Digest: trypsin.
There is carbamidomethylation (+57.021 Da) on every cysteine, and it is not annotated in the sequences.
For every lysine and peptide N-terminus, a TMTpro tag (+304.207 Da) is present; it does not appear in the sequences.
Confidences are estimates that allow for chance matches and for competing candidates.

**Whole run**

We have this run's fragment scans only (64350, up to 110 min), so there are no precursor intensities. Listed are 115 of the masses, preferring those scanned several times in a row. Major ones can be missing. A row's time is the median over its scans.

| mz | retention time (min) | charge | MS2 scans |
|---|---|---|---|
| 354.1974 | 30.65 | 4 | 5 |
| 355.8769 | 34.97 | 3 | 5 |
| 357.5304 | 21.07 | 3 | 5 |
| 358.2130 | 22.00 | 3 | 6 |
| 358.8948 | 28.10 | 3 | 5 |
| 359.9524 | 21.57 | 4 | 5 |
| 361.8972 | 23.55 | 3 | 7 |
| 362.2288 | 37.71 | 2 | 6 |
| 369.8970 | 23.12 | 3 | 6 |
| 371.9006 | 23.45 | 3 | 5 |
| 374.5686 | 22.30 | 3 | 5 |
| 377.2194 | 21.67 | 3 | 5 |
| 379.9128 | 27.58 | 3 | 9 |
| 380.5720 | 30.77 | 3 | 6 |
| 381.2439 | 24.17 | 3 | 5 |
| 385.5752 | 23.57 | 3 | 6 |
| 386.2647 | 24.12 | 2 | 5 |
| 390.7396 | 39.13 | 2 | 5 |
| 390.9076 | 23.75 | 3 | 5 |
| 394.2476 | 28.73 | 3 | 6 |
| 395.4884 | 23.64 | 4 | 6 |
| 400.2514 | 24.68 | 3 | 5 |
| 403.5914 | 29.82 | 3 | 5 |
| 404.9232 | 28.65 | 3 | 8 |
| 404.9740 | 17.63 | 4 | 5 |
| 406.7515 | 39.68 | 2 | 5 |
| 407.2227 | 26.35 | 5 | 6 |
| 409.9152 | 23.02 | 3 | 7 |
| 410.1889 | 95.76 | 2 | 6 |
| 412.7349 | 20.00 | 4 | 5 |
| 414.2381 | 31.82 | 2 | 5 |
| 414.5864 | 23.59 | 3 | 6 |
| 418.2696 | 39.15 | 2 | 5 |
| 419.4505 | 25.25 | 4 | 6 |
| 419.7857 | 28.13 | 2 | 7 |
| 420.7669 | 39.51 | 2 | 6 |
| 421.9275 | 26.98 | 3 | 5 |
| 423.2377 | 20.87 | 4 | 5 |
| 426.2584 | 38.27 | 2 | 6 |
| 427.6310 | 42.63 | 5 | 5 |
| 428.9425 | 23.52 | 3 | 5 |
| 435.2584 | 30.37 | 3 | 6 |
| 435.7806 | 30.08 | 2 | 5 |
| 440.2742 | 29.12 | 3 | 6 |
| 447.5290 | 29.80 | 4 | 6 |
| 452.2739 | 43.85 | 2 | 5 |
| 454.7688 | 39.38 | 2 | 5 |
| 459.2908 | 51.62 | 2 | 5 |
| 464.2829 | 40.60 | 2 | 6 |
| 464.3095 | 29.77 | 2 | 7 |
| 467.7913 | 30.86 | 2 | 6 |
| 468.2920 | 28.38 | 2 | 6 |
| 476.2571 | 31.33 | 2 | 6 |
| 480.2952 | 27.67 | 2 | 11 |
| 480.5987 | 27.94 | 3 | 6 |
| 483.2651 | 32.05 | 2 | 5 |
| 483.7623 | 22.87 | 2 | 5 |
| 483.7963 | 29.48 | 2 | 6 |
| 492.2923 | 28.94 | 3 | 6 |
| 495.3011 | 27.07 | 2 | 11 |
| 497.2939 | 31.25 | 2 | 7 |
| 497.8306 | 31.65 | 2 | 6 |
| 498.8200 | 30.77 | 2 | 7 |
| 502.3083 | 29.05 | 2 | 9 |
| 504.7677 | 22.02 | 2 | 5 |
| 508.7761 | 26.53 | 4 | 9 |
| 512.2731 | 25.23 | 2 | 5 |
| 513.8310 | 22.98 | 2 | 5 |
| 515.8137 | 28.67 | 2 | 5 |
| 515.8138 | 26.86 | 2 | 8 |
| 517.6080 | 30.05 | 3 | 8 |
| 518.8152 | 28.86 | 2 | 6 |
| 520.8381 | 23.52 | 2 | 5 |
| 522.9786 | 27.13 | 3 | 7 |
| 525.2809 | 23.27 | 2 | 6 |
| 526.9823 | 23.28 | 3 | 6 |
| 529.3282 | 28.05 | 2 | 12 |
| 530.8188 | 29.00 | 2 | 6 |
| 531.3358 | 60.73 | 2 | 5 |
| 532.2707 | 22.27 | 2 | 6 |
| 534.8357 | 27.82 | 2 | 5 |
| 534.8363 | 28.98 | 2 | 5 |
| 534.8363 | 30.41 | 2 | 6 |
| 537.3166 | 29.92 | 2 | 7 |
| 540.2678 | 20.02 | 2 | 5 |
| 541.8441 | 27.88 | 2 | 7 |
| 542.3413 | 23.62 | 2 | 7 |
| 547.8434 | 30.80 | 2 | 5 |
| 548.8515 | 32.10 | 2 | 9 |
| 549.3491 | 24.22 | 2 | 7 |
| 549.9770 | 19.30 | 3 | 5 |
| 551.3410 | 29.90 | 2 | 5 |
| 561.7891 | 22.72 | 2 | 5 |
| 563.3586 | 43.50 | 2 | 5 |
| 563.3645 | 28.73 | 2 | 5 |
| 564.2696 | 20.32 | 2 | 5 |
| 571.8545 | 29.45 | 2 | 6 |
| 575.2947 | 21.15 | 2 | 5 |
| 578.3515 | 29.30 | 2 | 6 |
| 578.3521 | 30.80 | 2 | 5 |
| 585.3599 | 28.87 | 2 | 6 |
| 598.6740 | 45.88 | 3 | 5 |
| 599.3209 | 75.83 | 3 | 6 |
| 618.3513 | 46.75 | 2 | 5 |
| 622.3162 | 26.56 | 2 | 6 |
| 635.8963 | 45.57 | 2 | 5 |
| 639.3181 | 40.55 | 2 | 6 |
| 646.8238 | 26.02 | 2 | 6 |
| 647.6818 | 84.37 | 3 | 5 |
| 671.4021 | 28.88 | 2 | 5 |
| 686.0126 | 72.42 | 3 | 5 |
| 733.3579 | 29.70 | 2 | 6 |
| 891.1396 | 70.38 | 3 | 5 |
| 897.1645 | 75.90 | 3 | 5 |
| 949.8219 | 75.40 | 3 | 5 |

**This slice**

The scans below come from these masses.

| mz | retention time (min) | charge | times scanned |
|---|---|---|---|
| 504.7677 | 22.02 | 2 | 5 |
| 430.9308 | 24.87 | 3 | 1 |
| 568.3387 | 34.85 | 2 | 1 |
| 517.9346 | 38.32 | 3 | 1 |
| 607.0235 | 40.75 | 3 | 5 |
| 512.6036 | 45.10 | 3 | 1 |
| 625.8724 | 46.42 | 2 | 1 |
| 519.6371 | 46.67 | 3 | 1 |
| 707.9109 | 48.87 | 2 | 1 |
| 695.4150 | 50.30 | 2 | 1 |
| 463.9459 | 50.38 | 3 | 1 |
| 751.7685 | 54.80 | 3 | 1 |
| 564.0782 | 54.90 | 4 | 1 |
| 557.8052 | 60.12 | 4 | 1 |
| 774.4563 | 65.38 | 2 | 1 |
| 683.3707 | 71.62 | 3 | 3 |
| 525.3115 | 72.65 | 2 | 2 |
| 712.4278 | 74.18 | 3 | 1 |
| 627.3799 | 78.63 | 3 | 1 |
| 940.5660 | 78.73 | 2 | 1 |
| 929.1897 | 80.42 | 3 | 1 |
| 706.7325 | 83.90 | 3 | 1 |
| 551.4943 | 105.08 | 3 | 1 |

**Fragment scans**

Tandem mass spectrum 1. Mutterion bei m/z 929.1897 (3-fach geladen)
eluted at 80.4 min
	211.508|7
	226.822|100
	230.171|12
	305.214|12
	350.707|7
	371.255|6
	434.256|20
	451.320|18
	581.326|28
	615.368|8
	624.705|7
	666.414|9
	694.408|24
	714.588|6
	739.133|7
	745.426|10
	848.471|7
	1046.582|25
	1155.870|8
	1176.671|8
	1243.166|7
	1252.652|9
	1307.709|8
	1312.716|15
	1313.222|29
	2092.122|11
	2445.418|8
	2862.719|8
Leading candidate: EFIPAVEEGFKEQTVK and a sodium ion in place of a proton (+21.982 Da), position not fixed by the fragments [low, 40%]
Peak identities:
305.214,whole tag
434.256,b1
451.320,y1
581.326,b2
666.414,a3
694.408,b3
848.471,y9²⁺
1046.582,y13²⁺
1176.671,y15²⁺

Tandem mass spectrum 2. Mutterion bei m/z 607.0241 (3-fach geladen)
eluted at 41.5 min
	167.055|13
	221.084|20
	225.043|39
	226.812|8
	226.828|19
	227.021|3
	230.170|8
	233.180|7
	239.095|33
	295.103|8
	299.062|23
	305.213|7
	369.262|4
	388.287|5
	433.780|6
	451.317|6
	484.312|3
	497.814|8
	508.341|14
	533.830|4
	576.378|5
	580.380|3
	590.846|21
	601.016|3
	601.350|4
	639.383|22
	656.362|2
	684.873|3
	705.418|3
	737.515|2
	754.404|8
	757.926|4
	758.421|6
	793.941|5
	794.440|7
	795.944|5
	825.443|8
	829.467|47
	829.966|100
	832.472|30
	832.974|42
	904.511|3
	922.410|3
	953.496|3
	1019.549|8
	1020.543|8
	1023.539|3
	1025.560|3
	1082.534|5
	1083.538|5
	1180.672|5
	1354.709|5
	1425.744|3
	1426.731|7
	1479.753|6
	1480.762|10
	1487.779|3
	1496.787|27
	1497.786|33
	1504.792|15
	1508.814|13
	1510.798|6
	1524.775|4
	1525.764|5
Leading candidate: KEQADMGK [very high, 99%]
Peak identities:
305.213,whole tag
369.262,b1²⁺
433.780,b2²⁺
451.317,y1
497.814,b3²⁺
508.341,y2
590.846,b5²⁺
601.016,parent-H2O³⁺
601.350,parent-NH3³⁺
639.383,y3
656.362,b6²⁺
684.873,b7²⁺
737.515,b1
754.404,y4
825.443,y5
953.496,y6
1082.534,y7
1083.538,y7 M+1
1180.672,b5

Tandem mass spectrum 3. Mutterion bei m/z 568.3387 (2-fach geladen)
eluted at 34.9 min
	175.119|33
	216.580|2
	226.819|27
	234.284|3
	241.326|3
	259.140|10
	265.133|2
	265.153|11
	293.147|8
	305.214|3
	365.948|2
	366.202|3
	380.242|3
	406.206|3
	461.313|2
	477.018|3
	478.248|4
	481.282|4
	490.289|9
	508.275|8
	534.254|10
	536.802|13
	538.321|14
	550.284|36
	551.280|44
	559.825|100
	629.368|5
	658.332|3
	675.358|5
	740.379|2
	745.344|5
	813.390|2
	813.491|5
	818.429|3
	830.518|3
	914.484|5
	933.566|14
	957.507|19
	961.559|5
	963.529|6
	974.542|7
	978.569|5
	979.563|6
Leading candidate: RNALAMR [high, 95%]
Peak identities:
175.119,y1
305.214,whole tag
380.242,b4²⁺
461.313,b1
481.282,b6²⁺
559.825,parent-NH3²⁺
629.368,b3-NH3
658.332,y6-NH3
675.358,y6
813.491,b5-NH3
830.518,b5
933.566,a6
961.559,b6

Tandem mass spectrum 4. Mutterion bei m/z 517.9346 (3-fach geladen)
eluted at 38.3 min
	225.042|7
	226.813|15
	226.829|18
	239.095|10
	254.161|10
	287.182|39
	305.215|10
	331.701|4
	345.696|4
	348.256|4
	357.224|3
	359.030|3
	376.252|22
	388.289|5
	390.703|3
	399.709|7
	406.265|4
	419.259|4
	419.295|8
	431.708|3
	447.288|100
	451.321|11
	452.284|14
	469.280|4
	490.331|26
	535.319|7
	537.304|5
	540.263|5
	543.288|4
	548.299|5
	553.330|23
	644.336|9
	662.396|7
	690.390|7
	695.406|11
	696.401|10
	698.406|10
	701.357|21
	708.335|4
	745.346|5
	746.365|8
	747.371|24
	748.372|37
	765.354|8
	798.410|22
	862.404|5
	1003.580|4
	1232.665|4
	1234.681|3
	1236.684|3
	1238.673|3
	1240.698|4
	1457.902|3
Leading candidate: FTHPGTGEVM[Oxidation]R [high, 90%]
Peak identities:
305.215,whole tag
345.696,b3²⁺
357.224,y3-CH4SO
399.709,y8-CH4SO²⁺
431.708,y8²⁺
452.284,b1
535.319,b2-H2O
543.288,y5-CH4SO
553.330,b2
644.336,y6-CH4SO
662.396,a3
690.390,b3
701.357,y7-CH4SO
708.335,y6
765.354,y7
798.410,y8-CH4SO
862.404,y8

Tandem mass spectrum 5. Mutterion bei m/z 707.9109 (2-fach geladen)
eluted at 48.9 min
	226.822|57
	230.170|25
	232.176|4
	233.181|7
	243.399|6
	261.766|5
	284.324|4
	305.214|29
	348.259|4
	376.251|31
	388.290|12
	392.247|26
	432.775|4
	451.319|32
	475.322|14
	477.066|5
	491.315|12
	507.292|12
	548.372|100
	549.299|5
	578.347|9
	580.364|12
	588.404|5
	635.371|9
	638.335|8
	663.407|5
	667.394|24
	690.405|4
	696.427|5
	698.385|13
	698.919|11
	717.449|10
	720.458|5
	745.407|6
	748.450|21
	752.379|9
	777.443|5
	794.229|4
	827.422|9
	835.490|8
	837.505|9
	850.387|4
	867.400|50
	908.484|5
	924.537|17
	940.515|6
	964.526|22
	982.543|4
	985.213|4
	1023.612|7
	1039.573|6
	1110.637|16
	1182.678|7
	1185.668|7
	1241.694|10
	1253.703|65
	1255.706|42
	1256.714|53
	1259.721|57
Leading candidate: AVIESCK [low, 55%]
Peak identities:
305.214,whole tag
348.259,a1
376.251,b1
451.319,y1
475.322,b2
588.404,b3
698.385,y3
698.919,parent-H2O²⁺
717.449,b4
827.422,y4
940.515,y5
964.526,b6
1039.573,y6
Likely also present: SVSGLSEK, charge 2, m/z 707.92; its peaks: b2 491.315, b3 578.347, y2 580.364, b4 635.371, y3 667.394, b5 748.450, b6 835.490, y5 837.505, y6 924.537

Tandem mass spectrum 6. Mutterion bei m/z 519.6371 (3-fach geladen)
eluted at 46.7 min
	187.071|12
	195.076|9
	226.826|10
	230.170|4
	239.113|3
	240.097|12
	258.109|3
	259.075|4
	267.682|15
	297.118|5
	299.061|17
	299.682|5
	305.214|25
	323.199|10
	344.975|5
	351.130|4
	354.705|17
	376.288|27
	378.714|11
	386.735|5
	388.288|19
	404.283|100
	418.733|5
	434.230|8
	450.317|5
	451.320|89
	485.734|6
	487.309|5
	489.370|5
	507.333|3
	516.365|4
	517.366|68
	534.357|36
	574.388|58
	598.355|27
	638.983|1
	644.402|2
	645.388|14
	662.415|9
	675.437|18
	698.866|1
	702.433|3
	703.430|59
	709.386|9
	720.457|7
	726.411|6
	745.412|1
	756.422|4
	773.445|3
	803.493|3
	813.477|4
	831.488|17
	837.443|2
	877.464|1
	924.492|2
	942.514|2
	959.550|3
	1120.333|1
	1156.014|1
Leading candidate: VIGEQQM[Oxidation]K [very high, 99%]
Peak identities:
187.071,internal GE
240.097,internal EQ-H2O
258.109,internal EQ
267.682,y2-CH4SO²⁺
299.682,y2²⁺
305.214,whole tag
376.288,a1
404.283,b1
451.320,y1
489.370,a2
517.366,b2
534.357,y2-CH4SO
574.388,b3
598.355,y2
662.415,y3-CH4SO
675.437,a4
703.430,b4
709.386,y3-NH3
726.411,y3
803.493,a5
813.477,b5-H2O
831.488,b5
837.443,y4-NH3
942.514,b6-NH3
959.550,b6

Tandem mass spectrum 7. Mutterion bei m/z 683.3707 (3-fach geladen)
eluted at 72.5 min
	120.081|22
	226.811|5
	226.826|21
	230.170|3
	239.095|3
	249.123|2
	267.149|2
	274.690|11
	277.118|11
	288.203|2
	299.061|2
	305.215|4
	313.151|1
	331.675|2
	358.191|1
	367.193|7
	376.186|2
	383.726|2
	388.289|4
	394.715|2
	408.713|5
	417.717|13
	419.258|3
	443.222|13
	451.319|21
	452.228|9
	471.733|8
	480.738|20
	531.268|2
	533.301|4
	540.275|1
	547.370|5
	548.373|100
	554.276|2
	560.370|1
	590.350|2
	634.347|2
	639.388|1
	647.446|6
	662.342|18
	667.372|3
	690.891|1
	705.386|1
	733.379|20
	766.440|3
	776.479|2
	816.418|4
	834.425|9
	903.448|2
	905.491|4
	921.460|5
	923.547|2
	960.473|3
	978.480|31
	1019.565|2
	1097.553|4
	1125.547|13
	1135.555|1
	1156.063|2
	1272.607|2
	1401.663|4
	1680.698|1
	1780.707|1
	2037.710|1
Leading candidate: NGGEATSGFFEVPK [very high, 99%]
Peak identities:
120.081,imm(F)
249.123,internal FE-CO
274.690,y2²⁺
277.118,internal FE
305.215,whole tag
376.186,internal FEV
419.258,b1
451.319,y1
533.301,b3
548.373,y2
634.347,a4
647.446,y3
662.342,b4
705.386,a5
733.379,b5
776.479,y4
816.418,b6-H2O
834.425,b6
903.448,b7-H2O
921.460,b7
923.547,y5
960.473,b8-H2O
978.480,b8
1097.553,a9
1125.547,b9
1272.607,b10
1401.663,b11

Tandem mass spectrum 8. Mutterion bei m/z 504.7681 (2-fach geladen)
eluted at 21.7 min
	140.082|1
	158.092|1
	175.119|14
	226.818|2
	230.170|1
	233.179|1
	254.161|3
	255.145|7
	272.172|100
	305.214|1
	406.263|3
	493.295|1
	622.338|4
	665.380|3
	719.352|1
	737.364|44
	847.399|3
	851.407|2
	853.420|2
Leading candidate: no confident match

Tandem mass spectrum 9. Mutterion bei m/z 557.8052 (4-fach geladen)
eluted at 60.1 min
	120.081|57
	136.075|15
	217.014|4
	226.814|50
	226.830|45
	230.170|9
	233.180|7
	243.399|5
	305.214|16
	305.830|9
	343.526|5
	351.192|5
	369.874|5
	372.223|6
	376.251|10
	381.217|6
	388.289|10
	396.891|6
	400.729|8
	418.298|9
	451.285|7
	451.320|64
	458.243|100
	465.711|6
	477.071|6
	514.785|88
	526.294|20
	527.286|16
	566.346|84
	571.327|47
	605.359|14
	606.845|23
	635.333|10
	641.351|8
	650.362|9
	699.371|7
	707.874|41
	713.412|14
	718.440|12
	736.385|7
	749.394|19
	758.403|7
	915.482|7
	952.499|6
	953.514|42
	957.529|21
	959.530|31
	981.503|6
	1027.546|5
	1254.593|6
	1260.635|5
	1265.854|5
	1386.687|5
Leading candidate: RAMHDIIASDTFDK [very high, 99%]
Peak identities:
120.081,imm(F)
305.214,whole tag
305.830,b5³⁺
343.526,b6³⁺
381.217,b7³⁺
400.729,b4²⁺
451.320,y1
458.243,b5²⁺
514.785,b6²⁺
566.346,y2
571.327,b7²⁺
606.845,b8²⁺
641.351,b9-H2O²⁺
650.362,b9²⁺
707.874,b10²⁺
713.412,y3
749.394,b11-H2O²⁺
758.403,b11²⁺
915.482,b5

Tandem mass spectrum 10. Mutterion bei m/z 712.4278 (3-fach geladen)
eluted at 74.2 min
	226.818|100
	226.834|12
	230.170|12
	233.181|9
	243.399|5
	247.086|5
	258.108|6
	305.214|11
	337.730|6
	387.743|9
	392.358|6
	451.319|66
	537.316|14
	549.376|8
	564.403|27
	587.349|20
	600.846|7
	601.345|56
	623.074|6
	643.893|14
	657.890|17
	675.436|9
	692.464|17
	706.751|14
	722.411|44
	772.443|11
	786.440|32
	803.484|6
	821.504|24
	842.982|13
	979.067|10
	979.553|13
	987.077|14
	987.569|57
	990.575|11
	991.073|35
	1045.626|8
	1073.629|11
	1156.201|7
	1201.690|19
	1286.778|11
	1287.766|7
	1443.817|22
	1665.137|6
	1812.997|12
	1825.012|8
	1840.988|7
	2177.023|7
Leading candidate: ARLEGLEQIEQLK [very high, 99%]
Peak identities:
258.108,internal EQ
305.214,whole tag
387.743,b4²⁺
451.319,y1
537.316,b7²⁺
564.403,y2
587.349,y7-H2O²⁺
601.345,b8²⁺
643.893,y8-H2O²⁺
657.890,b9²⁺
675.436,y3-NH3
692.464,y3
706.751,parent-NH3³⁺
722.411,b10²⁺
786.440,b11²⁺
821.504,y4
842.982,b12²⁺
1045.626,y6-NH3
1073.629,b7
1201.690,b8
1286.778,y8-H2O
1443.817,b10

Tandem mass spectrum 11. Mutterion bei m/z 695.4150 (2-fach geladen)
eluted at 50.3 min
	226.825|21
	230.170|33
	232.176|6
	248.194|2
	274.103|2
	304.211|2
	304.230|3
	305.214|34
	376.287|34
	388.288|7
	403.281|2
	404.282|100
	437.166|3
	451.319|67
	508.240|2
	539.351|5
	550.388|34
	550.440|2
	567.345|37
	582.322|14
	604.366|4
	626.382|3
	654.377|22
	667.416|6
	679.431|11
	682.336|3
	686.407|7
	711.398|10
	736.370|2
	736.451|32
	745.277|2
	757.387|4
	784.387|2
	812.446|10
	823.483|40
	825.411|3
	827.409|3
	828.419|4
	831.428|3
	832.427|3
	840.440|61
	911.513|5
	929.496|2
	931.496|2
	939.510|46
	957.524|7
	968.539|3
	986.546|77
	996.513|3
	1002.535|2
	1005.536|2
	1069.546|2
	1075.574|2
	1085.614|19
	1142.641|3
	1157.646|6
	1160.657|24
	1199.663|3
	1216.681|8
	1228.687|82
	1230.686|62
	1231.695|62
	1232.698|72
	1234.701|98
Leading candidate: VYSGEVK [very high, 99%]
Peak identities:
274.103,internal SGE
305.214,whole tag
376.287,a1
404.282,b1
437.166,internal YSGE
451.319,y1
539.351,a2
550.388,y2
567.345,b2
626.382,a3
654.377,b3
679.431,y3
686.407,parent-H2O²⁺
711.398,b4
736.451,y4
812.446,a5
823.483,y5
840.440,b5
911.513,a6
939.510,b6
968.539,y6-H2O
986.546,y6

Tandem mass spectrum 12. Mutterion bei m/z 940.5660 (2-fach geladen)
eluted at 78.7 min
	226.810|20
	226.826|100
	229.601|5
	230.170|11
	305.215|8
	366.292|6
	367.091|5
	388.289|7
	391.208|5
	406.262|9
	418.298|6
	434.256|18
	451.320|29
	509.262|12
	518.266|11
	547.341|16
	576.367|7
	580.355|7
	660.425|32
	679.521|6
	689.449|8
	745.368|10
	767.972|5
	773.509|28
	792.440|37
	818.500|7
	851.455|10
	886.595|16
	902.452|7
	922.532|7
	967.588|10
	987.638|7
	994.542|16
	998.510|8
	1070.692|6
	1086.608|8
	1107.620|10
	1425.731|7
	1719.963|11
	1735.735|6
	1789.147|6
Leading candidate: EILIITTPEDK [very high, 99%]
Peak identities:
305.215,whole tag
406.262,a1
434.256,b1
451.320,y1
547.341,b2
660.425,b3
773.509,b4
792.440,y4
886.595,b5
987.638,b6
994.542,y6
1107.620,y7

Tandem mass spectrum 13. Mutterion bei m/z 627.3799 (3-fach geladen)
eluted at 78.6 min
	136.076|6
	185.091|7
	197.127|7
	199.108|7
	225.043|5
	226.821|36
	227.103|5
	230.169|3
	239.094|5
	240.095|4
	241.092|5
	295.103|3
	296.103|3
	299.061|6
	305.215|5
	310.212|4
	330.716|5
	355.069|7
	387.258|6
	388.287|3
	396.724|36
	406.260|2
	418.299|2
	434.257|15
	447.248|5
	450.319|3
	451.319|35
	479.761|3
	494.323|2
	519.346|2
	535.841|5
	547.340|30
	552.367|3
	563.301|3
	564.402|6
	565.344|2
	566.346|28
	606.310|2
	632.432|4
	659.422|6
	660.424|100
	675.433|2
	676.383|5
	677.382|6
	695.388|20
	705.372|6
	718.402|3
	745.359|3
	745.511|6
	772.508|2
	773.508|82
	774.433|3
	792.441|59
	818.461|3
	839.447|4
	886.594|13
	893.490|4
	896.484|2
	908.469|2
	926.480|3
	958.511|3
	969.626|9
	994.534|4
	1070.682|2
The same neutral mass as scan 12, at another charge and at about the same time. The peaks in common include scan 12's b1, b2, b3, b4, b5, y1, y4 and y6.
Leading candidate: EILIITTPEDK [very high, 99%]
Peak identities:
199.108,internal TP
227.103,internal PE
305.215,whole tag
396.724,y4²⁺
406.260,a1
434.257,b1
447.248,y5²⁺
451.319,y1
519.346,a2
547.340,b2
566.346,y2
632.432,a3
660.424,b3
677.382,y3-H2O
695.388,y3
745.511,a4
773.508,b4
774.433,y4-H2O
792.441,y4
886.594,b5
893.490,y5
969.626,b6-H2O
994.534,y6
1070.682,b7-H2O

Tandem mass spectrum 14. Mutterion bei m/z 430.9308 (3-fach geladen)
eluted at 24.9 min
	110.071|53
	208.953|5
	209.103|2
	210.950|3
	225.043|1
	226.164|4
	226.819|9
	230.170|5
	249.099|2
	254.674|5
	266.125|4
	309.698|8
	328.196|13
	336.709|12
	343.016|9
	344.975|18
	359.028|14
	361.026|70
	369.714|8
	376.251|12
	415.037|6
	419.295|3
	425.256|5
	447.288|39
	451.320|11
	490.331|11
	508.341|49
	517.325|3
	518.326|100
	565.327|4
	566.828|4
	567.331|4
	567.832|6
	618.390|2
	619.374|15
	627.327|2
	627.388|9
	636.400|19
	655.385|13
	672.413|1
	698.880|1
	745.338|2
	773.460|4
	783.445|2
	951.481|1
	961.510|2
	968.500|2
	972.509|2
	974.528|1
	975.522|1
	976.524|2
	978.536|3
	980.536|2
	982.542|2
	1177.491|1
Leading candidate: AAAHQGK [very high, 99%]
Peak identities:
110.071,imm(H)
209.103,internal AH
226.164,y1²⁺
254.674,y2²⁺
266.125,internal HQ
328.196,b4²⁺
376.251,b1
419.295,a2
425.256,parent-NH3³⁺
447.288,b2
451.320,y1
490.331,a3
508.341,y2
518.326,b3
618.390,y3-H2O
619.374,y3-NH3
627.388,a4
636.400,y3
655.385,b4
773.460,y4
783.445,b5

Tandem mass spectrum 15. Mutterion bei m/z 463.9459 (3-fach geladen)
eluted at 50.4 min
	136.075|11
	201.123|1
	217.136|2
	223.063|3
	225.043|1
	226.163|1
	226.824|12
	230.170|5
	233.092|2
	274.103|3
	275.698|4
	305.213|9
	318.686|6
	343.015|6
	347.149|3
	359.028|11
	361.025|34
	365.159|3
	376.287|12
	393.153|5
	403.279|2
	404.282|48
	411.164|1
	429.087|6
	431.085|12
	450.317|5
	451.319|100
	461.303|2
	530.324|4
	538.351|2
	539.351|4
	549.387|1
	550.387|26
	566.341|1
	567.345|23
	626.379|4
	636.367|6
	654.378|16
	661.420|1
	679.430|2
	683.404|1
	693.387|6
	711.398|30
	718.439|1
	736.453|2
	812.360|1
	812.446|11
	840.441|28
Same neutral mass as scan 11, at another charge and at about the same time. The peaks in common include that scan's b2, b3, b4, b5, y1, y2, y3 and y4.
Leading candidate: VYSGEVK [very high, 99%]
Peak identities:
136.075,imm(Y)
226.163,y1²⁺
274.103,internal SGE
275.698,y2²⁺
305.213,whole tag
376.287,a1
404.282,b1
451.319,y1
539.351,a2
550.387,y2
567.345,b2
626.379,a3
636.367,b3-H2O
654.378,b3
661.420,y3-H2O
679.430,y3
683.404,a4
693.387,b4-H2O
711.398,b4
718.439,y4-H2O
736.453,y4
812.446,a5
840.441,b5

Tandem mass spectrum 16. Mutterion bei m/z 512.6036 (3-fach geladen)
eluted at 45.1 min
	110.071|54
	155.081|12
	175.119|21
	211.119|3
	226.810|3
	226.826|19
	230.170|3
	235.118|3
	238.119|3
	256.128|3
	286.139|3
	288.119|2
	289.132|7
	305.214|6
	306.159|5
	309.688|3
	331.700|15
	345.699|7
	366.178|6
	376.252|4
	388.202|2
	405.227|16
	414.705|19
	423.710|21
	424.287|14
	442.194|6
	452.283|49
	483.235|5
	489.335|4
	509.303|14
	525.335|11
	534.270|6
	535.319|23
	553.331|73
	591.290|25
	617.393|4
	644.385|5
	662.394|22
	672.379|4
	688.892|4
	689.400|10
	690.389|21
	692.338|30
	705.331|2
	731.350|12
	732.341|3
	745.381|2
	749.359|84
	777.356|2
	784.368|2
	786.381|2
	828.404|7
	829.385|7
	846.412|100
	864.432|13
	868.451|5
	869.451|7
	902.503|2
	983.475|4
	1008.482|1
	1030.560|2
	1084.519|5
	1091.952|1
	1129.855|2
Relative to scan 4, this peptide measures about 15.99 Da lighter. Shared peaks include scan 4's b1, b2, b3 and b3²⁺. Moved by the same mass, divided by the ion's charge: scan 4's y6 to 692.338, y7 to 749.359, y8 to 846.412, y8²⁺ to 423.710.
Leading candidate: FTHPGTGEVMR [very high, 99%]
Peak identities:
110.071,imm(H)
155.081,internal PG
175.119,y1
235.118,internal HP
238.119,internal PGT-H2O
256.128,internal PGT
286.139,internal GEV
288.119,internal TGE
289.132,y2-NH3
305.214,whole tag
306.159,y2
345.699,b3²⁺
366.178,y7-H2O²⁺
388.202,y3-NH3
405.227,y3
414.705,y8-H2O²⁺
423.710,y8²⁺
424.287,a1
442.194,internal PGTGE
452.283,b1
483.235,y9-H2O²⁺
525.335,a2
534.270,y4
535.319,b2-H2O
553.331,b2
591.290,y5
662.394,a3
672.379,b3-H2O
690.389,b3
692.338,y6
731.350,y7-H2O
749.359,y7
828.404,y8-H2O
829.385,y8-NH3
846.412,y8
983.475,y9
1084.519,y10

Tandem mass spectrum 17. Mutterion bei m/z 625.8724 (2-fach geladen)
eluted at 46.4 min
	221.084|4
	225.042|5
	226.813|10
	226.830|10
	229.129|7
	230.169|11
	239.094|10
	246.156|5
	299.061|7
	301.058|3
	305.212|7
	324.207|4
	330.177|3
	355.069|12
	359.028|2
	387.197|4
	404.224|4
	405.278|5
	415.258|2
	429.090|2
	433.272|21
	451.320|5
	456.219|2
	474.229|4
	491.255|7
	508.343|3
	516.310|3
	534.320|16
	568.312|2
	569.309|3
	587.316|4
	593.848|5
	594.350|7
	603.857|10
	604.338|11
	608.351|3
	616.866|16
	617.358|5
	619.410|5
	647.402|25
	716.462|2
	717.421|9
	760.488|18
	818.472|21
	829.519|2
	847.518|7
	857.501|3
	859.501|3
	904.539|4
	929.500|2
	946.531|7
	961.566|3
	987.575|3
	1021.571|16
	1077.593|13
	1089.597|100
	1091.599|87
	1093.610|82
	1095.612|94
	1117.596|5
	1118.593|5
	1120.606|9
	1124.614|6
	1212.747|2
Leading candidate: QTILSGTAR [very high, 99%]
Peak identities:
229.129,y2-NH3
246.156,y2
305.212,whole tag
330.177,y3-NH3
387.197,y4-NH3
404.224,y4
405.278,a1
433.272,b1
474.229,y5-NH3
491.255,y5
516.310,b2-H2O
534.320,b2
587.316,y6-NH3
604.338,y6
616.866,parent-H2O²⁺
617.358,parent-NH3²⁺
619.410,a3
647.402,b3
717.421,y7
760.488,b4
818.472,y8
847.518,b5
904.539,b6
987.575,b7-H2O

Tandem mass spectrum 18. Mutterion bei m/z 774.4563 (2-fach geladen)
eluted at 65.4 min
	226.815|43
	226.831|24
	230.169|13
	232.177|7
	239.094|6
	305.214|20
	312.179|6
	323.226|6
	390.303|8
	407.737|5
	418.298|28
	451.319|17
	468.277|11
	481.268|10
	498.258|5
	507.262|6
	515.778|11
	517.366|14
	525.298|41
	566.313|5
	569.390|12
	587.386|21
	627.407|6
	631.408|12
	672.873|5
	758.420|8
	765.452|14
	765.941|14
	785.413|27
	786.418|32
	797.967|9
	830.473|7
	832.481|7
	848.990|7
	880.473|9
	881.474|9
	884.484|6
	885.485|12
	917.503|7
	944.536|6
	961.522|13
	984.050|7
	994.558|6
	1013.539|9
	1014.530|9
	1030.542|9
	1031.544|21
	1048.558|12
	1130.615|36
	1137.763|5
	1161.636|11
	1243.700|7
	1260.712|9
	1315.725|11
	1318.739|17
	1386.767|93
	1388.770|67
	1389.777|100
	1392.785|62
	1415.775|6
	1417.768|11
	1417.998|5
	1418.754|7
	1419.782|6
Leading candidate: LVNSNESIVLR [very high, 99%]
Peak identities:
305.214,whole tag
390.303,a1
418.298,b1
517.366,b2
587.386,y5
631.408,b3
765.452,parent-H2O²⁺
765.941,parent-NH3²⁺
830.473,y7
832.481,b5
917.503,y8
961.522,b6
1013.539,y9-H2O
1030.542,b7-H2O
1031.544,y9
1048.558,b7
1130.615,y10
1161.636,b8
1260.712,b9

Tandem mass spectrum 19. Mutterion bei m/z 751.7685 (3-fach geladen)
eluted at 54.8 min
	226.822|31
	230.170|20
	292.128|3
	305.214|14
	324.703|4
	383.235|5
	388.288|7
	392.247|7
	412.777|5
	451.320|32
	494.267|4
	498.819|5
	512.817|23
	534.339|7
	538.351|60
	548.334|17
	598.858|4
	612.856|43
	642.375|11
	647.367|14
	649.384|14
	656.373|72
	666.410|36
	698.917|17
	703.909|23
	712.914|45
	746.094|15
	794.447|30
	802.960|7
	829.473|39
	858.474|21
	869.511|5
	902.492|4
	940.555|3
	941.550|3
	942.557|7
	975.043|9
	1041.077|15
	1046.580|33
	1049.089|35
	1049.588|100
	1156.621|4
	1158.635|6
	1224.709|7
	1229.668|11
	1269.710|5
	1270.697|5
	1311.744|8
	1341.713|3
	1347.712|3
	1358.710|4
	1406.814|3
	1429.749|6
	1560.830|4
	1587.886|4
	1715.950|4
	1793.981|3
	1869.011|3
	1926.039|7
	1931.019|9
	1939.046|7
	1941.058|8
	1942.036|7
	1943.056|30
Leading candidate: SKAEAESLYQSK [very high, 99%]
Peak identities:
292.128,internal YQ
305.214,whole tag
324.703,y3-H2O²⁺
392.247,b1
412.777,b2²⁺
451.320,y1
512.817,b4²⁺
538.351,y2
548.334,b5²⁺
612.856,b6²⁺
647.367,b7-H2O²⁺
649.384,y3-NH3
656.373,b7²⁺
666.410,y3
703.909,b8-H2O²⁺
712.914,b8²⁺
746.094,parent-NH3³⁺
794.447,b9²⁺
829.473,y4
858.474,b10²⁺
942.557,y5
1158.635,y7
1224.709,b6
1229.668,y8
1311.744,b7
1358.710,y9
1406.814,b8-H2O
1429.749,y10
1587.886,b9
1715.950,b10

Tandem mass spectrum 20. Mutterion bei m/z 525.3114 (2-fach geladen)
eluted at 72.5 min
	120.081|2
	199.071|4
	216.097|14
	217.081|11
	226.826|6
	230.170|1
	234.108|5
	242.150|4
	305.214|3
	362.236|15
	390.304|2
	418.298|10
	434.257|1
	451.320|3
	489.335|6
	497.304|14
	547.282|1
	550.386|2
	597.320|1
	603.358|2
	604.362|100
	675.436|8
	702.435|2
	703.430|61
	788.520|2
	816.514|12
Leading candidate: LADVLQS [very high, 98%]
Peak identities:
216.097,y2-H2O
217.081,y2-NH3
234.108,y2
242.150,internal LQ
305.214,whole tag
390.304,a1
418.298,b1
489.335,b2
604.362,b3
675.436,a4
703.430,b4
788.520,a5
816.514,b5

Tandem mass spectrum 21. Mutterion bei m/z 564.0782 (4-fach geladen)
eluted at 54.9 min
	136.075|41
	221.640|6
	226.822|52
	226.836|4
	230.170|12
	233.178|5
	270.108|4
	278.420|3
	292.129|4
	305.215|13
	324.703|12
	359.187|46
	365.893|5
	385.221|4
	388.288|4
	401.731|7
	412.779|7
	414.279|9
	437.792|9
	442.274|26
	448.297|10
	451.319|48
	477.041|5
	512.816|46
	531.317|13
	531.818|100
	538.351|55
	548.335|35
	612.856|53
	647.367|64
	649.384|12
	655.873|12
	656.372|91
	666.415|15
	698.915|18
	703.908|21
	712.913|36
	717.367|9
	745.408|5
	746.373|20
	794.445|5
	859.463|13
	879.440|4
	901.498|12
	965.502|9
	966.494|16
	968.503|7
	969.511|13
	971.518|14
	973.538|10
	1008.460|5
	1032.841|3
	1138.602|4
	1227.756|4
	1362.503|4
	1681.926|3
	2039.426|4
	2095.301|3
The same neutral mass as scan 19, at another charge and at about the same time. The peaks in common include scan 19's b5²⁺, b6²⁺, b7²⁺, b8²⁺, b9²⁺, y1, y2 and y3.
Leading candidate: SKAEAESLYQSK [very high, 99%]
Peak identities:
136.075,imm(Y)
292.129,internal YQ
305.215,whole tag
324.703,y3-H2O²⁺
412.779,b2²⁺
448.297,b3²⁺
451.319,y1
512.816,b4²⁺
538.351,y2
548.335,b5²⁺
612.856,b6²⁺
647.367,b7-H2O²⁺
649.384,y3-NH3
656.372,b7²⁺
666.415,y3
703.908,b8-H2O²⁺
712.913,b8²⁺
794.445,b9²⁺

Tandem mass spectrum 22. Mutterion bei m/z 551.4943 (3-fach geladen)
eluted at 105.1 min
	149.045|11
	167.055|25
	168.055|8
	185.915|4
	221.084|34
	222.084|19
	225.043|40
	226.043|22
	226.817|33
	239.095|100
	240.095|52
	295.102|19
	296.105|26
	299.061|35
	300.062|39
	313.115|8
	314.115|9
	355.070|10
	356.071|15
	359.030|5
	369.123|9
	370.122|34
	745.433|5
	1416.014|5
Leading candidate: no confident match

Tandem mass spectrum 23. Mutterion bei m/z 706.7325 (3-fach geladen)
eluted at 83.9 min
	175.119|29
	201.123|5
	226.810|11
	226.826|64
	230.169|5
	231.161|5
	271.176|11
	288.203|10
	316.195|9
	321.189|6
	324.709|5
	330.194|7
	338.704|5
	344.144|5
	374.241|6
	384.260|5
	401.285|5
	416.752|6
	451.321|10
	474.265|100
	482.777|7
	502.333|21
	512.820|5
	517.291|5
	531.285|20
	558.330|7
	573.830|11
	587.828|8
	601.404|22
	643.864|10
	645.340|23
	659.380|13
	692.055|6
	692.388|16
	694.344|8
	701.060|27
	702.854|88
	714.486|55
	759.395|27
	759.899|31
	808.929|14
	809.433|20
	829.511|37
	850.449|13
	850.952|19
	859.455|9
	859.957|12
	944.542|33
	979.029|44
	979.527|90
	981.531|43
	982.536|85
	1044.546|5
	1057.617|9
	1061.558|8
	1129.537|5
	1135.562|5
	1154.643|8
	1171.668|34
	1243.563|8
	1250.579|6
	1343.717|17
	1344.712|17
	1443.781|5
Leading candidate: RNTVGDNLDDLVTILR [very high, 99%]
Peak identities:
175.119,y1
201.123,internal TV
231.161,b1²⁺
271.176,y2-NH3
288.203,y2
330.194,b3-NH3²⁺
338.704,b3²⁺
344.144,internal LDD
384.260,y3-NH3
401.285,y3
416.752,b5²⁺
474.265,b6²⁺
502.333,y4
531.285,b7²⁺
558.330,b2-NH3
587.828,b8²⁺
601.404,y5
645.340,b9²⁺
659.380,b3-NH3
694.344,b10-NH3²⁺
701.060,parent-NH3³⁺
702.854,b10²⁺
714.486,y6
759.395,b11²⁺
759.899,b11²⁺ M+1
808.929,b12²⁺
809.433,b12²⁺ M+1
829.511,y7
850.449,b13-H2O²⁺
850.952,b13-NH3²⁺
859.455,b13²⁺
859.957,b13²⁺ M+1
944.542,y8
1044.546,b7-NH3
1057.617,y9
1061.558,b7
1154.643,y10-NH3
1171.668,y10
1343.717,y12
1344.712,y12 M+1

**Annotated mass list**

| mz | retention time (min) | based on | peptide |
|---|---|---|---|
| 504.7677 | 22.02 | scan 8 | unknown |
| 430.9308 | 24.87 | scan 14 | AAAHQGK |
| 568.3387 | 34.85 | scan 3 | RNALAMR |
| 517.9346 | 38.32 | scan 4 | FTHPGTGEVM[Oxidation]R |
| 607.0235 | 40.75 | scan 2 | KEQADMGK |
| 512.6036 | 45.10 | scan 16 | FTHPGTGEVMR |
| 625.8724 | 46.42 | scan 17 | QTILSGTAR |
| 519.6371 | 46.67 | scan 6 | VIGEQQM[Oxidation]K |
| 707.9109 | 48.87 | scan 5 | AVIESCK (uncertain) |
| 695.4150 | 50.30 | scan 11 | VYSGEVK |
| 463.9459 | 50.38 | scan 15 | VYSGEVK |
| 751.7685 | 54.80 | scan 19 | SKAEAESLYQSK |
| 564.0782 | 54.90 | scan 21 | SKAEAESLYQSK |
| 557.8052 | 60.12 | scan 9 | RAMHDIIASDTFDK |
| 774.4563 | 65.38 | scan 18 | LVNSNESIVLR |
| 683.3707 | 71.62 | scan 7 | NGGEATSGFFEVPK |
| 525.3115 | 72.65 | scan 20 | LADVLQS |
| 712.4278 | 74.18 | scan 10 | ARLEGLEQIEQLK |
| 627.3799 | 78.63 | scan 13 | EILIITTPEDK |
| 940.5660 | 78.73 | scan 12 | EILIITTPEDK |
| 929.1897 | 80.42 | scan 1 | EFIPAVEEGFKEQTVK, carrying a sodium ion in place of a proton (+21.982 Da) at an undetermined site (only a guess) |
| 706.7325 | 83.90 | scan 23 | RNTVGDNLDDLVTILR |
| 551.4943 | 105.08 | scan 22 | unknown |